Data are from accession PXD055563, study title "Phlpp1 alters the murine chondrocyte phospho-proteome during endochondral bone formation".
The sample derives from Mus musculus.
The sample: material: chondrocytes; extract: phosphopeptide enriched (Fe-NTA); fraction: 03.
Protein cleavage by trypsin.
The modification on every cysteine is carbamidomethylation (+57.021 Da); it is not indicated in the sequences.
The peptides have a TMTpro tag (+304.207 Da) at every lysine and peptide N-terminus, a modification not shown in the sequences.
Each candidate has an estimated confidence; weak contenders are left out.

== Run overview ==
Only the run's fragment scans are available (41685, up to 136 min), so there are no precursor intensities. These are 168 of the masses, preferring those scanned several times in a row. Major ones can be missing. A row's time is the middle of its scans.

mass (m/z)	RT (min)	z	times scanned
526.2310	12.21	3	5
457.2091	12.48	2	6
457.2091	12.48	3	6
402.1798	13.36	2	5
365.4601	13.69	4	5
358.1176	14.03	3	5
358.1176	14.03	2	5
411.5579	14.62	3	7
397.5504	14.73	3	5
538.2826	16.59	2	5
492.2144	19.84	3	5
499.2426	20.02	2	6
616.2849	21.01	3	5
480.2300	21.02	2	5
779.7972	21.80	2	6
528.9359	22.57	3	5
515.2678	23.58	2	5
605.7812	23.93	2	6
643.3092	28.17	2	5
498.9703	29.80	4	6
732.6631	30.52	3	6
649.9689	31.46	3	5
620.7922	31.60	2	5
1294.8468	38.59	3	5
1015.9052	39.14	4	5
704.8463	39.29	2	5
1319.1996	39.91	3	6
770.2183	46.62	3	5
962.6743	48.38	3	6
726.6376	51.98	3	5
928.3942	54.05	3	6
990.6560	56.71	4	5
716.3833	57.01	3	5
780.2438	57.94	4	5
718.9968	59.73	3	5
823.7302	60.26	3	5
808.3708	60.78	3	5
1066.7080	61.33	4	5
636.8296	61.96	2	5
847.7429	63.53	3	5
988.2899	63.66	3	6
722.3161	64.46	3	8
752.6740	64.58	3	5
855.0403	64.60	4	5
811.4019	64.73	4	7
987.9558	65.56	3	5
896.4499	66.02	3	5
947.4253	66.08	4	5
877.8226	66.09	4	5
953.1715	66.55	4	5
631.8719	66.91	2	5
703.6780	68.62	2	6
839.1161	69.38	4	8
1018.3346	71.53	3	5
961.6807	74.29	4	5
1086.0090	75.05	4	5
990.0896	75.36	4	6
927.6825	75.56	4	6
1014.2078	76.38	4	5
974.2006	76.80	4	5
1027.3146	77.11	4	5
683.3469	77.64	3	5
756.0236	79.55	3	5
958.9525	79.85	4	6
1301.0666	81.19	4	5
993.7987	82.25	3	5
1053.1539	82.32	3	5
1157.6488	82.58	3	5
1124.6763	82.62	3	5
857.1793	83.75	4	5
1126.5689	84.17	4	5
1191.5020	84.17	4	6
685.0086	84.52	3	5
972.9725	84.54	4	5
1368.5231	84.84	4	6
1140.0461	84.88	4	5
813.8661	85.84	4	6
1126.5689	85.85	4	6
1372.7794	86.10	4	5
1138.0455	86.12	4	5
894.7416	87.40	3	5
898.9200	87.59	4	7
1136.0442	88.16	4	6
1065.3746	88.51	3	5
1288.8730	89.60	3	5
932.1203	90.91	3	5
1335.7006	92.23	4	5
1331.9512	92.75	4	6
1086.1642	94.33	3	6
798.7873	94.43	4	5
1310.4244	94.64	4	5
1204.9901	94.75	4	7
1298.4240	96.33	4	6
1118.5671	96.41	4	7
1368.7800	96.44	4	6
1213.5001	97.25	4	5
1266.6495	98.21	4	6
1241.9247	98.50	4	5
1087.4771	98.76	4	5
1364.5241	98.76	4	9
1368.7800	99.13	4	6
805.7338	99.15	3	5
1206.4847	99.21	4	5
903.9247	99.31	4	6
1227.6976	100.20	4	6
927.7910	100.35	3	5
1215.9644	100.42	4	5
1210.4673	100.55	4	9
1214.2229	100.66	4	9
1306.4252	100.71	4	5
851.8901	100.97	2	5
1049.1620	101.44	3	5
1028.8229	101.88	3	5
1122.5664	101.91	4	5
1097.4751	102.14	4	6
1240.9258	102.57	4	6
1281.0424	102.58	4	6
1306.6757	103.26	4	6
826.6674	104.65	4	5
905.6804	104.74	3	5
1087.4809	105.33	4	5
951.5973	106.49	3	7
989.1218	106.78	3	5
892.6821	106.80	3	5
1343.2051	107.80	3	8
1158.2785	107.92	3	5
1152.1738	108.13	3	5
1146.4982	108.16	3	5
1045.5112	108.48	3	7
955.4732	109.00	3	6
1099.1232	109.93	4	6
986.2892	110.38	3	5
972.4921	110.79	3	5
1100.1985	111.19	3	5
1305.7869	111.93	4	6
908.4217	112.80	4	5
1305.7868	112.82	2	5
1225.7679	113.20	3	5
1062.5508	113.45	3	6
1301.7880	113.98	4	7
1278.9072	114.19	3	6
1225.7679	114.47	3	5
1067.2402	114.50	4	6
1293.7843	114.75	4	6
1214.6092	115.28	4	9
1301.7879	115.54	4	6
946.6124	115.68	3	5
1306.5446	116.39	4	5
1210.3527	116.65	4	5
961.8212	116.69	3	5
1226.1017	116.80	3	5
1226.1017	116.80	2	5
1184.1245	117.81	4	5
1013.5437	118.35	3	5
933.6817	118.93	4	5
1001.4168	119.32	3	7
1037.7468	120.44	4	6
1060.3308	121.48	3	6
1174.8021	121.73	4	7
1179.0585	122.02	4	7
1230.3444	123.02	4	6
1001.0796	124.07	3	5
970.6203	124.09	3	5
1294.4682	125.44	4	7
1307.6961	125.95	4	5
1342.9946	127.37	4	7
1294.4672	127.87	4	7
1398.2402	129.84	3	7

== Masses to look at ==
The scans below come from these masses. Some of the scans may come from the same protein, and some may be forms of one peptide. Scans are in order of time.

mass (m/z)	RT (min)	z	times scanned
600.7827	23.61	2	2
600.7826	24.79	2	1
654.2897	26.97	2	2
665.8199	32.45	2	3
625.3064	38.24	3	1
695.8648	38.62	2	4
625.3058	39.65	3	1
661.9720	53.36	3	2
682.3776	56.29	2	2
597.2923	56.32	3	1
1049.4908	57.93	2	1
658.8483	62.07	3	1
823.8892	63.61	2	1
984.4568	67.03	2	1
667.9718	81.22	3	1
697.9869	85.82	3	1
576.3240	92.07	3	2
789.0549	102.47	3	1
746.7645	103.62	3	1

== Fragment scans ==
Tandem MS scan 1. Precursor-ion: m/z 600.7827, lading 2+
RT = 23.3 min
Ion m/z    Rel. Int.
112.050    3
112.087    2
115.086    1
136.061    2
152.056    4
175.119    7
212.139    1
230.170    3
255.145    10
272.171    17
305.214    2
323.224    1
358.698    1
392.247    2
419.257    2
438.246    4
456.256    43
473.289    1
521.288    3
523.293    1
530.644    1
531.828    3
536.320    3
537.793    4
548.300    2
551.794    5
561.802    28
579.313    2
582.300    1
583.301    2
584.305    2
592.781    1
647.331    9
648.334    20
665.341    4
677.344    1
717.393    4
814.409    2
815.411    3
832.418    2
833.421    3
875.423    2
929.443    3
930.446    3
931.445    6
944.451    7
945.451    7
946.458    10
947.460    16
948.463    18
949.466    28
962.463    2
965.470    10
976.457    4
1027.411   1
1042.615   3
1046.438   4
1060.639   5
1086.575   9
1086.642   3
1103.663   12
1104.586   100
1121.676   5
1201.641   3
What each peak is:
  175.119 y1
  272.171 y2
  456.256 y4
  392.247 b1
  521.288 b2
  255.145 y2-NH3
  438.246 y4-H2O
  582.300 y6-H3PO4
  647.331 b4-H3PO4
  551.794 p-H3PO4++
  112.087 immonium R-NH3
  305.214 whole tag
Best match: SEGS[Phospho]PSPR
Posterior probability: 65%
Other possibilities: SEGSPS[Phospho]PR (confidence 30%)
The site of the modification is ambiguous.

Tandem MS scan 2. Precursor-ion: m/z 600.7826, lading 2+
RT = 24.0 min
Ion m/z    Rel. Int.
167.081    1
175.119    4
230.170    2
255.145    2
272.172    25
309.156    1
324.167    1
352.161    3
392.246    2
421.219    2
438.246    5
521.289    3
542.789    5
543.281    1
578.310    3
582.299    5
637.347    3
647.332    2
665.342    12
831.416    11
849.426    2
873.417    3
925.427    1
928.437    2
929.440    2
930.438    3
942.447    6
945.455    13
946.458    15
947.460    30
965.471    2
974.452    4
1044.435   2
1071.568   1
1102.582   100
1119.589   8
What each peak is:
  175.119 y1
  272.172 y2
  392.246 b1
  521.289 b2
  578.310 b3
  665.342 b4
  255.145 y2-NH3
  438.246 y4-H3PO4
  582.299 y6-H3PO4
  647.332 b4-H2O
  831.416 b6-H3PO4
  637.347 a4
Best match: SEGSPS[Phospho]PR
Posterior probability: 99%

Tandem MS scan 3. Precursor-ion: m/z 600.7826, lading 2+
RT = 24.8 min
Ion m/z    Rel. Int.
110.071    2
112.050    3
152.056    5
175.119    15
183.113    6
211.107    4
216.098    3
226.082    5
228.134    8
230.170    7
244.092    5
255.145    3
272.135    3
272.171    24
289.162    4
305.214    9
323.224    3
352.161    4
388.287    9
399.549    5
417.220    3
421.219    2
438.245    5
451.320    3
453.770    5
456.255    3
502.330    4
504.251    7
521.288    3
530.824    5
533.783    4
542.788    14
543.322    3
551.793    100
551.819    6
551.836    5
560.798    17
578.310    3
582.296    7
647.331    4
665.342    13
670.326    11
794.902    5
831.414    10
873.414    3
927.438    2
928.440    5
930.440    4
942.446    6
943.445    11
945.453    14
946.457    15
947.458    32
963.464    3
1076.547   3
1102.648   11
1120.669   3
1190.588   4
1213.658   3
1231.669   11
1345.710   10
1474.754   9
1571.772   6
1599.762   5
The same precursor as scan 2. Shared peaks include scan 2's b2, b3, b4, y1 and y2.
What each peak is:
  175.119 y1
  272.171 y2
  521.288 b2
  578.310 b3
  665.342 b4
  255.145 y2-NH3
  438.245 y4-H3PO4
  582.296 y6-H3PO4
  647.331 b4-H2O
  831.414 b6-H3PO4
  551.793 p-H3PO4++
  305.214 whole tag
Best match: SEGSPS[Phospho]PR
Posterior probability: 90%
Other possibilities: SEGS[Phospho]PSPR (confidence 10%)
The site of the modification is ambiguous.

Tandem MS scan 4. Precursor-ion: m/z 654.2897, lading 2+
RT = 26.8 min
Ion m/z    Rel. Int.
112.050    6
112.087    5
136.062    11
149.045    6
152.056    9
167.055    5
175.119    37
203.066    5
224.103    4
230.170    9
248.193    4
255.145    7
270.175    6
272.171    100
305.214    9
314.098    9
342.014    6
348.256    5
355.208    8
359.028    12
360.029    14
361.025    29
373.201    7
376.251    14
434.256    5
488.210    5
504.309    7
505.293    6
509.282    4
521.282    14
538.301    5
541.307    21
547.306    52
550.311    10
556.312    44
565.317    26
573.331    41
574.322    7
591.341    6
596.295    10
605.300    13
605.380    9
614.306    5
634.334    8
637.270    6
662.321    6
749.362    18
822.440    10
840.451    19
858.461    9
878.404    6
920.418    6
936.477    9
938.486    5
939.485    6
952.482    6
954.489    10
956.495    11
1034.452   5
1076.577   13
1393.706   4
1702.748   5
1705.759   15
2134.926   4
What each peak is:
  175.119 y1
  272.171 y2
  637.270 y5
  376.251 b1
  504.309 b2
  255.145 y2-NH3
  355.208 y3-H3PO4
  573.331 b3-H3PO4
  348.256 a1
  605.300 p-H3PO4++
  112.087 immonium R-NH3
  305.214 whole tag
Best match: AQS[Phospho]PST[Phospho]PR
Posterior probability: 85%
Other possibilities: AQSPS[Phospho]T[Phospho]PR (confidence 10%)
The site of the modification is ambiguous.

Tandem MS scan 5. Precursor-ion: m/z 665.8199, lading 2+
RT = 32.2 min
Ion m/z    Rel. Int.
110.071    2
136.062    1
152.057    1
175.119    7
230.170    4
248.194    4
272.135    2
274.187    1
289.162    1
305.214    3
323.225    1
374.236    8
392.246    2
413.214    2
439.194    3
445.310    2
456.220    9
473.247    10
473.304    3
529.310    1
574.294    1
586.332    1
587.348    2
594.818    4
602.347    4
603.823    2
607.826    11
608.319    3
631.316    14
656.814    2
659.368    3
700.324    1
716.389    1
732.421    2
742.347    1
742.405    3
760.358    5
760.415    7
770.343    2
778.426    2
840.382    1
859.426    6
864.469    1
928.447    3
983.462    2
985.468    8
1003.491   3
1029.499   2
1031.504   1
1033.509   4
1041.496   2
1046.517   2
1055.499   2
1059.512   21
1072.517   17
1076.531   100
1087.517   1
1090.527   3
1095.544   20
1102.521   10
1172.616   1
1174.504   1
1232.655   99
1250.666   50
What each peak is:
  175.119 y1
  289.162 y2
  473.247 y4
  574.294 y5
  631.316 y6
  760.358 y7
  859.426 y8
  700.324 b3
  272.135 y2-NH3
  456.220 y4-NH3
  742.347 y7-H2O
  473.304 b2-H3PO4
  602.347 b3-H3PO4
  659.368 b4-H3PO4
  760.415 b5-H3PO4
  840.382 b5-H2O
  656.814 p-H2O++
  305.214 whole tag
Best match: S[Phospho]VEGTPSNR
Posterior probability: 99%

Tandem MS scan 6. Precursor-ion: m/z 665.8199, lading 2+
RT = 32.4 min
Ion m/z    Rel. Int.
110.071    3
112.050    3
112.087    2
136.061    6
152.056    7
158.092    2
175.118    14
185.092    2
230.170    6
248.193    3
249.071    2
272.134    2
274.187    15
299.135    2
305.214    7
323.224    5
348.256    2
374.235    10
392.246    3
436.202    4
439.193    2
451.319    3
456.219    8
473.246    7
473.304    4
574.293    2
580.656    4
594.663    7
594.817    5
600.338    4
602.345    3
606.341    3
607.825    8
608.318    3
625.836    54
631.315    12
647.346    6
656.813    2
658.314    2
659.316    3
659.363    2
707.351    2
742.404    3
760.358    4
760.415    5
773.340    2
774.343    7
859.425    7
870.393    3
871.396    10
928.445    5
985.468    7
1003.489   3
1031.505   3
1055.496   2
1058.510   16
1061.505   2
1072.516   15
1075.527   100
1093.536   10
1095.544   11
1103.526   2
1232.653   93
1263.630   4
The same precursor as scan 5 and at about the same time. Shared peaks include scan 5's y1, y4, y5, y6, y7 and y8.
What each peak is:
  175.118 y1
  473.246 y4
  574.293 y5
  631.315 y6
  760.358 y7
  859.425 y8
  158.092 y1-NH3
  272.134 y2-NH3
  456.219 y4-NH3
  473.304 b2-H3PO4
  602.345 b3-H3PO4
  659.363 b4-H3PO4
  760.415 b5-H3PO4
  656.813 p-H2O++
  112.087 immonium R-NH3
  305.214 whole tag
Best match: S[Phospho]VEGTPSNR
Posterior probability: 90%

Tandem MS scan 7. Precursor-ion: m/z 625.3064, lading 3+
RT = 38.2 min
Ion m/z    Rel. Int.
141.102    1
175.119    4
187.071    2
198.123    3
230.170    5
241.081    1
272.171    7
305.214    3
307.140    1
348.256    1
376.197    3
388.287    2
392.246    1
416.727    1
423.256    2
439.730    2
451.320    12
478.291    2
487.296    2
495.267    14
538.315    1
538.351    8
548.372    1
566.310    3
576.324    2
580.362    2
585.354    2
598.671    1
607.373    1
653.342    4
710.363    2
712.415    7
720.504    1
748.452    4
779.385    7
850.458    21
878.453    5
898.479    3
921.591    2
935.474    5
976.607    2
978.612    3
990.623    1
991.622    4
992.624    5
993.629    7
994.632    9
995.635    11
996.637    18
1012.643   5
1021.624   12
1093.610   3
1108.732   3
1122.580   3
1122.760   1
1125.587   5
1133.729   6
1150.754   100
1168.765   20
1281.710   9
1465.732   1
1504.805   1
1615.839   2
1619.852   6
What each peak is:
  451.320 y1
  538.351 y2
  712.415 y4
  898.479 y6
  392.246 b1
  566.310 b3
  653.342 b4
  710.363 b5
  607.373 y3-H2O
  779.385 b6-H3PO4
  878.453 b7-H3PO4
  935.474 b8-H3PO4
  538.315 a3
  305.214 whole tag
Best match: SSSSGS[Phospho]VGESSSK
Posterior probability: 90%

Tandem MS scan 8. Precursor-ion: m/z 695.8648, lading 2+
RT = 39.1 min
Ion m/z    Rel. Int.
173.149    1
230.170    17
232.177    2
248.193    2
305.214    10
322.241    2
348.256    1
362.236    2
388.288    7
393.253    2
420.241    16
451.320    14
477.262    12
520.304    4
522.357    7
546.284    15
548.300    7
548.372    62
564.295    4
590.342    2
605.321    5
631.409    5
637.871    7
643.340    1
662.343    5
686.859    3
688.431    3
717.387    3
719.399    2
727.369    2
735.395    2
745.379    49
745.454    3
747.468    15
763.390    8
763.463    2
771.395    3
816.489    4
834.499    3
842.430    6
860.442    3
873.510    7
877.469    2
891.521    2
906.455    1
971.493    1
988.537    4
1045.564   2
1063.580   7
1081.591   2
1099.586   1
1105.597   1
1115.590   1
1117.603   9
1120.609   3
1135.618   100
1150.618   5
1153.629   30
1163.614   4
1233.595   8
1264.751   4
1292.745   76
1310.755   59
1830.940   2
What each peak is:
  451.320 y1
  522.357 y2
  605.321 b3
  688.431 y4-H3PO4
  771.395 b5-H3PO4
  842.430 b6-H3PO4
  348.256 a1
  686.859 p-H2O++
  305.214 whole tag
Best match: ANDS[Phospho]PAK
Posterior probability: 30%

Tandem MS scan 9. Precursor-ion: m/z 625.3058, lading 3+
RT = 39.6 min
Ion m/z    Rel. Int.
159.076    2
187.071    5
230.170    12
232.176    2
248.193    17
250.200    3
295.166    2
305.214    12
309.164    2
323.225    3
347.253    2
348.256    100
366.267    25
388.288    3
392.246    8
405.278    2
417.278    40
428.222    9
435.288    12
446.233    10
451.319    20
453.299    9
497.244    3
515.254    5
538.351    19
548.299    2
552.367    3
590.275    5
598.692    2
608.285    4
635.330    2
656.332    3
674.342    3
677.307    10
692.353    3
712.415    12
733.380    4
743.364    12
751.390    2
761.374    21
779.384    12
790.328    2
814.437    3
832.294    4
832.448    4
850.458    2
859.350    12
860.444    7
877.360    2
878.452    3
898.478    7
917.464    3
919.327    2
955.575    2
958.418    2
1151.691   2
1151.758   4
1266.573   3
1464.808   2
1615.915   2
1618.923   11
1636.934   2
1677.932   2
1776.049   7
What each peak is:
  451.319 y1
  538.351 y2
  712.415 y4
  898.478 y6
  392.246 b1
  790.328 b5
  877.360 b6
  548.299 b3-H3PO4
  635.330 b4-H3PO4
  692.353 b5-H3PO4
  779.384 b6-H3PO4
  859.350 b6-H2O
  878.452 b7-H3PO4
  958.418 b7-H2O
  305.214 whole tag
Best match: SSS[Phospho]SGSVGESSSK
Posterior probability: 45%
Other possibilities: SS[Phospho]SSGSVGESSSK (confidence 35%); SSSS[Phospho]GSVGESSSK (confidence 20%)
The site of the modification is ambiguous.

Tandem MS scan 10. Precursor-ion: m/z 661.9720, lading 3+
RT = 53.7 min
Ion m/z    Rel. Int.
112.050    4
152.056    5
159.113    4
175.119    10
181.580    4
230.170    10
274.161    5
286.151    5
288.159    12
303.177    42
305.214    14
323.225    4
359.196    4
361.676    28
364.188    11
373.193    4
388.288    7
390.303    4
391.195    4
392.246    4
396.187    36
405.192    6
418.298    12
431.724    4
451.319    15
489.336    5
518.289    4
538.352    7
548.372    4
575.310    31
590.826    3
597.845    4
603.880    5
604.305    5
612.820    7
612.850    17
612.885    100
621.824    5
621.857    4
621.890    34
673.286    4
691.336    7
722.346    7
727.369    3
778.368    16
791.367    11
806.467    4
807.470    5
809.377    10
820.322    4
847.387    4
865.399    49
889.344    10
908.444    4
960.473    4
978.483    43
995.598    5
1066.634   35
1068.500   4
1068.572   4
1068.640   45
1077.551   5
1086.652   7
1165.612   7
What each peak is:
  175.119 y1
  303.177 y2
  604.305 y5
  691.336 y6
  778.368 y7
  865.399 y8
  978.483 y9
  1077.551 y10
  392.246 b1
  673.286 b4
  820.322 b5
  286.151 y2-NH3
  847.387 y8-H2O
  960.473 y9-H2O
  518.289 b3-H3PO4
  575.310 b4-H3PO4
  722.346 b5-H3PO4
  809.377 b6-H3PO4
  889.344 b6-H2O
  908.444 b7-H3PO4
  305.214 whole tag
Best match: SGS[Phospho]GM[Oxidation]SVISSSSVDQR
Posterior probability: 95%

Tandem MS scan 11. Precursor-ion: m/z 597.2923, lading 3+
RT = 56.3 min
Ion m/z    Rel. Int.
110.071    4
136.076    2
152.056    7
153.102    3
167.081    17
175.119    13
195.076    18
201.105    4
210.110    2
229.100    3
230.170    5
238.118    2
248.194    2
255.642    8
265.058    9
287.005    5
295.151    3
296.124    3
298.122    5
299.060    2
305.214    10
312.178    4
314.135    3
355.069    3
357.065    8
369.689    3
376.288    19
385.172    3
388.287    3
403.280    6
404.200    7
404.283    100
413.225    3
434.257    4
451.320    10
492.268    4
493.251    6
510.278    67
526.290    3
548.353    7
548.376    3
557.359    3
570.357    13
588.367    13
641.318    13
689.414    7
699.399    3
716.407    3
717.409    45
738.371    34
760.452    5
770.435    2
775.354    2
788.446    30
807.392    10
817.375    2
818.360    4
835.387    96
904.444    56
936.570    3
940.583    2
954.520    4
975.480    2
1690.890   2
What each peak is:
  175.119 y1
  312.178 y2
  413.225 y3
  510.278 y4
  255.642 y4++
  641.318 y5
  738.371 y6
  369.689 y6++
  404.283 b1
  588.367 b3
  717.409 b4
  788.446 b5
  295.151 y2-NH3
  492.268 y4-H2O
  493.251 y4-NH3
  807.392 y7-H3PO4
  404.200 y7-H3PO4++
  904.444 y8-H3PO4
  975.480 y9-H3PO4
  570.357 b3-H2O
  699.399 b4-H2O
  770.435 b5-H2O
  954.520 b7-H3PO4
  376.288 a1
  689.414 a4
  760.452 a5
  201.105 internal PM-CO
  229.100 internal PM
  265.058 internal PS[Phospho]
  296.124 internal PSE-H2O
  314.135 internal PSE
  385.172 internal PSEA
  110.071 immonium H
  305.214 whole tag
Best match: VPSEAPS[Phospho]PMPTHR
Posterior probability: 99%

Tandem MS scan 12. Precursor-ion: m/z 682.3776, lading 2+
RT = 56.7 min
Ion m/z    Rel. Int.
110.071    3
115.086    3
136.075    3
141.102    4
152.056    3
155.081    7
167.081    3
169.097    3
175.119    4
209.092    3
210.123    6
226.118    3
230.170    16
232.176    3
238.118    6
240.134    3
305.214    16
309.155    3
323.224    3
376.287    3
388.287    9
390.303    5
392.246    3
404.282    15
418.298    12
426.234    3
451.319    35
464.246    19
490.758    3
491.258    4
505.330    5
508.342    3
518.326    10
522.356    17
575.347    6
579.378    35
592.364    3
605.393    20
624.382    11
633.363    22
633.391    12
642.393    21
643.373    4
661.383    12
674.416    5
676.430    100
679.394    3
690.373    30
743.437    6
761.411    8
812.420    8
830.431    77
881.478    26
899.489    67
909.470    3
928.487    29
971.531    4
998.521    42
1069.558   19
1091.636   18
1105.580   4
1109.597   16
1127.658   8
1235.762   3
What each peak is:
  451.319 y1
  508.342 y2
  605.393 y3
  418.298 b1
  505.330 b2
  592.364 b3
  674.416 y4-H3PO4
  661.383 b4-H3PO4
  390.303 a1
  633.391 p-H3PO4++
  305.214 whole tag
Best match: LSSS[Phospho]PGK
Posterior probability: 90%

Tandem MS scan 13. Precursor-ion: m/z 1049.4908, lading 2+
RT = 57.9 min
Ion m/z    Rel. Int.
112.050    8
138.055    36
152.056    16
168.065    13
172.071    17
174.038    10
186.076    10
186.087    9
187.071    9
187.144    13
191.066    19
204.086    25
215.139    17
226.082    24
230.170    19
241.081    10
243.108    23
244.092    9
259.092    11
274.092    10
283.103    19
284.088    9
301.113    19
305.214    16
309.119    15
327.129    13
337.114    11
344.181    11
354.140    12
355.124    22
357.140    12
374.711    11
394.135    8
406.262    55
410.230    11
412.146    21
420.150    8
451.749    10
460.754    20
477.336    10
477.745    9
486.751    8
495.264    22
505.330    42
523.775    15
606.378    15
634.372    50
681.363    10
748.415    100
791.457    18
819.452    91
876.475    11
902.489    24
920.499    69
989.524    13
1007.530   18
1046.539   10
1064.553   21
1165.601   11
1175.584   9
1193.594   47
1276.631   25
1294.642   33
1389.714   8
What each peak is:
  191.066 y2
  406.262 b1
  505.330 b2
  634.372 b3
  748.415 b4
  819.452 b5
  920.499 b6
  1007.530 b7
  1064.553 b8
  1193.594 b9
  1294.642 b10
  244.092 y3-H2O
  301.113 y4-H2O
  902.489 b6-H2O
  989.524 b7-H2O
  1046.539 b8-H2O
  1175.584 b9-H2O
  1276.631 b10-H2O
  1389.714 b11-H2O
  477.336 a2
  606.378 a3
  791.457 a5
  1165.601 a9
  172.071 internal NG
  186.087 internal NA
  187.071 internal GE
  187.144 internal TL-CO
  215.139 internal TL
  241.081 internal EE-H2O
  243.108 internal NGA
  259.092 internal EE
  344.181 internal ETL
  305.214 whole tag
Best match: TVENATSGETLEENGAGD
Posterior probability: 99%

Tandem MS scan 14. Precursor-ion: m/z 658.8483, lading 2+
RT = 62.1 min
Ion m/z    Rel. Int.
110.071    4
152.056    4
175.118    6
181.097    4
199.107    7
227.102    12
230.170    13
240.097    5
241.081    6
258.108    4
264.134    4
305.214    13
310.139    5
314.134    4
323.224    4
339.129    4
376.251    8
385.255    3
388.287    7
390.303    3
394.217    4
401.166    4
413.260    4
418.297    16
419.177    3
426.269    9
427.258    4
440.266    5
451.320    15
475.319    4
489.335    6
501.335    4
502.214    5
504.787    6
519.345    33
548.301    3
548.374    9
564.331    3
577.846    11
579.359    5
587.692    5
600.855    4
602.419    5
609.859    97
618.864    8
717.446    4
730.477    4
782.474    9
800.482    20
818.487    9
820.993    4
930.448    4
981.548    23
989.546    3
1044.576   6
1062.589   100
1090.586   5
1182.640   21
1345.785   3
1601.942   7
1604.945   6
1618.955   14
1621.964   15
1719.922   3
What each peak is:
  175.118 y1
  376.251 b1
  489.335 b2
  602.419 b3
  730.477 b4
  800.482 b5-NH3
  609.859 p-H3PO4++
  305.214 whole tag
Best match: ALLQSS[Phospho]ASR
Posterior probability: 40%
Other possibilities: ALLQS[Phospho]SASR (confidence 30%); ALLQSSAS[Phospho]R (confidence 25%)
The site of the modification is ambiguous.

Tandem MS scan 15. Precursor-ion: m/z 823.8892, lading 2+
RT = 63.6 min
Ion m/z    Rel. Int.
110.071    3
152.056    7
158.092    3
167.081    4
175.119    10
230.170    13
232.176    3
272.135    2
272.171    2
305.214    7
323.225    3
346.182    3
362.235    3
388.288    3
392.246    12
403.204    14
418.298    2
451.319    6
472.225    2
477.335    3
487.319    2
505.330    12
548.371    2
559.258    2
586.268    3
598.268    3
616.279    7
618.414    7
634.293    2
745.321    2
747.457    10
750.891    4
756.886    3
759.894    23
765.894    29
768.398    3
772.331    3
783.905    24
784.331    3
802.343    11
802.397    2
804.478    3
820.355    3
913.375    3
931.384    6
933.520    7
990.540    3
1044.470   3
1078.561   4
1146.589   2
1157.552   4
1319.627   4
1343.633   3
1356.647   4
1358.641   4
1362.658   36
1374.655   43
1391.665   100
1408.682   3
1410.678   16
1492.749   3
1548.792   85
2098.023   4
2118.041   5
What each peak is:
  175.119 y1
  346.182 y4
  403.204 y5
  392.246 b1
  505.330 b2
  618.414 b3
  747.457 b4
  804.478 b5
  933.520 b6
  990.540 b7
  158.092 y1-NH3
  272.135 y3-NH3
  472.225 y6-H3PO4
  559.258 y7-H3PO4
  616.279 y8-H3PO4
  745.321 y9-H3PO4
  802.343 y10-H3PO4
  931.384 y11-H3PO4
  1044.470 y12-H3PO4
  1157.552 y13-H3PO4
  487.319 b2-H2O
  1146.589 b9-H3PO4
  477.335 a2
  305.214 whole tag
Best match: SLLEGEGSS[Phospho]GGGGR
Posterior probability: 98%

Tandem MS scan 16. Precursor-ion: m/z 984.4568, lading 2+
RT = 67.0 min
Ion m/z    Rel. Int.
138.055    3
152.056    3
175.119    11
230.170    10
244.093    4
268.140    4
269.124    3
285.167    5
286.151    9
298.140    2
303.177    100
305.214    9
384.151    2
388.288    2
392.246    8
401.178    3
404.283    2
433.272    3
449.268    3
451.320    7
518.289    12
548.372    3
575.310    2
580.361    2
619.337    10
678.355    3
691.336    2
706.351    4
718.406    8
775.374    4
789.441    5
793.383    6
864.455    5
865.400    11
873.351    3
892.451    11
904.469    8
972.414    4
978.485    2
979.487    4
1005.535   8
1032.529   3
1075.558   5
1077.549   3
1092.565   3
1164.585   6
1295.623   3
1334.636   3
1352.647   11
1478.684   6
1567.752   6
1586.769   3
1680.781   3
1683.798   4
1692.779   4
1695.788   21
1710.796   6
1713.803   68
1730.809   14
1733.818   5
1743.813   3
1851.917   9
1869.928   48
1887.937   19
Compared with scan 10, the neutral mass is about 16.00 Da lighter. Recurring here: scan 10's b1, y1, y2, y6, y8, y9 and y10.
What each peak is:
  175.119 y1
  303.177 y2
  691.336 y6
  865.400 y8
  978.485 y9
  1077.549 y10
  1164.585 y11
  1295.623 y12
  1352.647 y13
  392.246 b1
  449.268 b2
  285.167 y2-H2O
  286.151 y2-NH3
  401.178 y3-NH3
  1334.636 y13-H2O
  1478.684 y15-H3PO4
  518.289 b3-H3PO4
  575.310 b4-H3PO4
  706.351 b5-H3PO4
  793.383 b6-H3PO4
  873.351 b6-H2O
  892.451 b7-H3PO4
  972.414 b7-H2O
  1005.535 b8-H3PO4
  1092.565 b9-H3PO4
  1567.752 b14-H3PO4
  244.093 internal DQ
  305.214 whole tag
Best match: SGS[Phospho]GMSVISSSSVDQR
Posterior probability: 99%

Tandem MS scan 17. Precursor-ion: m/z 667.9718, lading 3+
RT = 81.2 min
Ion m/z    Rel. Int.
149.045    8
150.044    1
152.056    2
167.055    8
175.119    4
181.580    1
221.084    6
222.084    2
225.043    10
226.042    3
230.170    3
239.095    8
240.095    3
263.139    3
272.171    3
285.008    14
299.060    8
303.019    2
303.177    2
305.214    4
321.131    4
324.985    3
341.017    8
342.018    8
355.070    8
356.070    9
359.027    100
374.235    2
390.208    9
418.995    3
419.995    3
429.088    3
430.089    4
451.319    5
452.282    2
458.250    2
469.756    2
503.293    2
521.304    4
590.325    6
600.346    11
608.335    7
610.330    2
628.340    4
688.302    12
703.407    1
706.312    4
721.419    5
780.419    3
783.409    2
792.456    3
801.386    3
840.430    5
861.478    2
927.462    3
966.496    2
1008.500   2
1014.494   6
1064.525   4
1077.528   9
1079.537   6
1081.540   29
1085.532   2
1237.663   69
What each peak is:
  175.119 y1
  303.177 y2
  390.208 y3
  503.293 y4
  600.346 y5
  706.312 b3
  783.409 y7-H3PO4
  840.430 y8-H3PO4
  927.462 y9-H3PO4
  1014.494 y10-H3PO4
  1085.532 y11-H3PO4
  521.304 b2-H3PO4
  608.335 b3-H3PO4
  688.302 b3-H2O
  721.419 b4-H3PO4
  801.386 b4-H2O
  792.456 b5-H3PO4
  305.214 whole tag
Best match: S[Phospho]FSLASSGNS[Phospho]PISQR
Posterior probability: 95%

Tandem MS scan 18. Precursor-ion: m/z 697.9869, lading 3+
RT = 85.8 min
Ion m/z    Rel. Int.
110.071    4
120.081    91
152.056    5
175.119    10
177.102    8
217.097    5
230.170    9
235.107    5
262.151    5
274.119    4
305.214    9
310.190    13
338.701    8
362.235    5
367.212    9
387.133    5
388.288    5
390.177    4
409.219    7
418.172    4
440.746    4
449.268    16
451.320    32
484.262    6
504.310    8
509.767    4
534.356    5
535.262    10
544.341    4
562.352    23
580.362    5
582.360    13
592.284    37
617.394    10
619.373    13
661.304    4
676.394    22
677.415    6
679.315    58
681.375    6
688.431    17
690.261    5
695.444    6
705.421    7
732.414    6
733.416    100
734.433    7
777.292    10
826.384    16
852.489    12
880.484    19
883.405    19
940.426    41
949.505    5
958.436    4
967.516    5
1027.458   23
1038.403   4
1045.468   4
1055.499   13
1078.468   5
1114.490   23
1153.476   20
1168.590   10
What each peak is:
  175.119 y1
  262.151 y2
  409.219 y3
  690.261 y6
  777.292 y7
  1038.403 y10
  362.235 b1
  449.268 b2
  562.352 b3
  619.373 b4
  676.394 b5
  733.416 b6
  880.484 b7
  967.516 b8
  1168.590 b11
  535.262 y5-H3PO4
  592.284 y6-H3PO4
  679.315 y7-H3PO4
  826.384 y8-H3PO4
  883.405 y9-H3PO4
  940.426 y10-H3PO4
  1027.458 y11-H3PO4
  1114.490 y12-H3PO4
  544.341 b3-H2O
  949.505 b8-H2O
  534.356 a3
  705.421 a6
  852.489 a7
  217.097 internal FS-H2O
  235.107 internal FS
  120.081 immonium F
  305.214 whole tag
Best match: GSLGGGFSSGGFSGGS[Phospho]FSR
Posterior probability: 98%

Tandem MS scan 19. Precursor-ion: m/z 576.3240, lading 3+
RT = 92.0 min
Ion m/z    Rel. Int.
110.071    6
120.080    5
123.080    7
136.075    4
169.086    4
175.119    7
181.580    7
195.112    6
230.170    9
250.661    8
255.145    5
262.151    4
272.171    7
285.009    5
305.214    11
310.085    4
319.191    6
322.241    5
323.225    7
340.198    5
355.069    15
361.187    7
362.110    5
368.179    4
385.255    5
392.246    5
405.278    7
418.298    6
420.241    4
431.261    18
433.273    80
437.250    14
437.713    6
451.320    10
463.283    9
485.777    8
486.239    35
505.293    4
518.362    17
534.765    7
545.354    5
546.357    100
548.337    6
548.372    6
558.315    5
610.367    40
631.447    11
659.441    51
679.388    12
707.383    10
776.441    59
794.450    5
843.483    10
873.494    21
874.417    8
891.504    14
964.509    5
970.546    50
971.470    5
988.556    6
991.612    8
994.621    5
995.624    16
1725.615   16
What each peak is:
  175.119 y1
  272.171 y2
  385.255 y3
  610.367 y5
  874.417 y7
  437.713 y7++
  971.470 y8
  486.239 y8++
  534.765 y9++
  433.273 b1
  546.357 b2
  659.441 b3
  255.145 y2-NH3
  679.388 y6-H3PO4
  340.198 y6-H3PO4++
  776.441 y7-H3PO4
  873.494 y8-H3PO4
  437.250 y8-H3PO4++
  970.546 y9-H3PO4
  485.777 y9-H3PO4++
  405.278 a1
  518.362 a2
  631.447 a3
  195.112 internal PP
  362.110 internal PPS[Phospho]
  305.214 whole tag
Best match: QLLPPPS[Phospho]PQLPR
Posterior probability: 99%

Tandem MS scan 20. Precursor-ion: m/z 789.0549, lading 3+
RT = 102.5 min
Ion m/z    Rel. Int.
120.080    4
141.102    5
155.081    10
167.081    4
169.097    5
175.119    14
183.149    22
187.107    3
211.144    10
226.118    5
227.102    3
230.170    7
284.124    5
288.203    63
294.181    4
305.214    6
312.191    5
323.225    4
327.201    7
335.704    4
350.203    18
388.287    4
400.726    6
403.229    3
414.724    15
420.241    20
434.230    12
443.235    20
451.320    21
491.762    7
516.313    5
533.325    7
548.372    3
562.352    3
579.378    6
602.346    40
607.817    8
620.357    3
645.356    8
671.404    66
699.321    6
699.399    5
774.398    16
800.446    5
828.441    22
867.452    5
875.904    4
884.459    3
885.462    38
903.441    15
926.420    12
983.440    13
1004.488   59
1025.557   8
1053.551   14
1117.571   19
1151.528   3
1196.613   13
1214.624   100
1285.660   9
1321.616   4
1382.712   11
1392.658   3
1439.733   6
What each peak is:
  175.119 y1
  288.203 y2
  403.229 y3
  516.313 y4
  645.356 y5
  774.398 y6
  903.441 y7
  1004.488 y8
  1117.571 y9
  1214.624 y10
  607.817 y10++
  1285.660 y11
  1382.712 y12
  1439.733 y13
  420.241 b1
  533.325 b2
  926.420 b5
  983.440 b6
  1151.528 b8
  1196.613 y10-H2O
  602.346 b3-H3PO4
  699.399 b4-H3PO4
  828.441 b5-H3PO4
  885.462 b6-H3PO4
  1053.551 b8-H3PO4
  141.102 internal PA-CO
  155.081 internal GP
  169.097 internal PA
  183.149 internal PL-CO
  211.144 internal PL
  226.118 internal GPA
  227.102 internal PE
  284.124 internal PEG
  294.181 internal PLT-H2O
  312.191 internal PLT
  699.321 internal PLTEEE
  305.214 whole tag
Best match: DLS[Phospho]PEGPAPLTEEELDLR
Posterior probability: 99%

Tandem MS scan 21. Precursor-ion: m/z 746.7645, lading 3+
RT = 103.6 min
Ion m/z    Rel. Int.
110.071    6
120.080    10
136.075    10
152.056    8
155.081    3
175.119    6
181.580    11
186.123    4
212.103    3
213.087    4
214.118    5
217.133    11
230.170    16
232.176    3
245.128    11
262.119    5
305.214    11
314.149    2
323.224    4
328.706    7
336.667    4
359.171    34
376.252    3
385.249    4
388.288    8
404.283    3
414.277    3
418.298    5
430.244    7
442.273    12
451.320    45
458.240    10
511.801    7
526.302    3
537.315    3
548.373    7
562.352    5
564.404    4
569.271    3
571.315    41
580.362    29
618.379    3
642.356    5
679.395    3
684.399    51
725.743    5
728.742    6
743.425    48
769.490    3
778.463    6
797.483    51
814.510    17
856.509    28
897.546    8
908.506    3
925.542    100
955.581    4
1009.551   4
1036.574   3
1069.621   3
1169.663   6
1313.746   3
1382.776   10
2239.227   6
What each peak is:
  451.320 y1
  580.362 y2
  743.425 y3
  856.509 y4
  955.581 y5
  1069.621 y6
  1313.746 y8
  442.273 b1
  571.315 b2
  684.399 b3
  797.483 b4
  925.542 b5
  511.801 b6++
  1169.663 b7
  642.356 b8++
  1382.776 b9
  562.352 y2-H2O
  414.277 a1
  769.490 a4
  897.546 a5
  186.123 internal NV-CO
  214.118 internal NV
  217.133 internal PF-CO
  245.128 internal PF
  262.119 internal FN
  359.171 internal PFN
  458.240 internal PFNV
  110.071 immonium H
  120.080 immonium F
  136.075 immonium Y
  305.214 whole tag
Best match: HELLQPFNVLYEK
Posterior probability: 99%

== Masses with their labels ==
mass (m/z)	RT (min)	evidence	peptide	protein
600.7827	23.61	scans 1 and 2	SEGSPS[Phospho]PR	Map4k4
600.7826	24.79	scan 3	SEGSPS[Phospho]PR (site uncertain)	Map4k4
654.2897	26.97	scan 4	AQS[Phospho]PST[Phospho]PR (site uncertain)	Kank1
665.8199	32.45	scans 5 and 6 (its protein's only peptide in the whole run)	S[Phospho]VEGTPSNR	Chaf1b (rests on one peptide)
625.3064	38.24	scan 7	SSSSGS[Phospho]VGESSSK	KRT10 of Homo sapiens (or a close relative), a contaminant
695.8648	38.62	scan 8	ANDS[Phospho]PAK (only a guess)	Map4k4, if the peptide is right
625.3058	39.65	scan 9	SSS[Phospho]SGSVGESSSK (site uncertain)	KRT10 of Homo sapiens (or a close relative), a contaminant
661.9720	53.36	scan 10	SGS[Phospho]GM[Oxidation]SVISSSSVDQR	Itsn1
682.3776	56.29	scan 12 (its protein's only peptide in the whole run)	LSSS[Phospho]PGK	Tnk2 (rests on one peptide)
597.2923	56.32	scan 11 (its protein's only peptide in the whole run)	VPSEAPS[Phospho]PMPTHR	Slc6a17 (rests on one peptide)
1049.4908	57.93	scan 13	TVENATSGETLEENGAGD	Pa2g4
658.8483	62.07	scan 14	ALLQSS[Phospho]ASR (site uncertain)	Pa2g4
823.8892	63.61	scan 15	SLLEGEGSS[Phospho]GGGGR	KRT10 of Homo sapiens (or a close relative), a contaminant
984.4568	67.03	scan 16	SGS[Phospho]GMSVISSSSVDQR	Itsn1
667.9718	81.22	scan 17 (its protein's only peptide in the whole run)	S[Phospho]FSLASSGNS[Phospho]PISQR	Osbpl11 (rests on one peptide)
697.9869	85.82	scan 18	GSLGGGFSSGGFSGGS[Phospho]FSR	KRT10 of Homo sapiens (or a close relative), a contaminant
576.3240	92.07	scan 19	QLLPPPS[Phospho]PQLPR	Kank1
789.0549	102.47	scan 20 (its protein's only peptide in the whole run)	DLS[Phospho]PEGPAPLTEEELDLR	Gmip (rests on one peptide)
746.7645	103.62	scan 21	HELLQPFNVLYEK	Pa2g4

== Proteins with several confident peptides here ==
- Scans 4 and 19: 2 peptides of KN motif and ankyrin repeat domains 1 (Kank1, E9Q238). These scans cover residues 138-149 and 1337-1344 of its 1360 residues.
- Scans 7, 9, 15 and 18: 3 peptides of Keratin, type I cytoskeletal 10 (KRT10, P13645, Homo sapiens), a common contaminant. These scans cover residues 41-59, 451-464 and 568-580 of its 584 residues.
- Scans 13, 14 and 21: 3 peptides of Proliferation-associated protein 2G4 (Pa2g4, P50580). These scans cover residues 299-311, 356-364 and 377-394 of its 394 residues.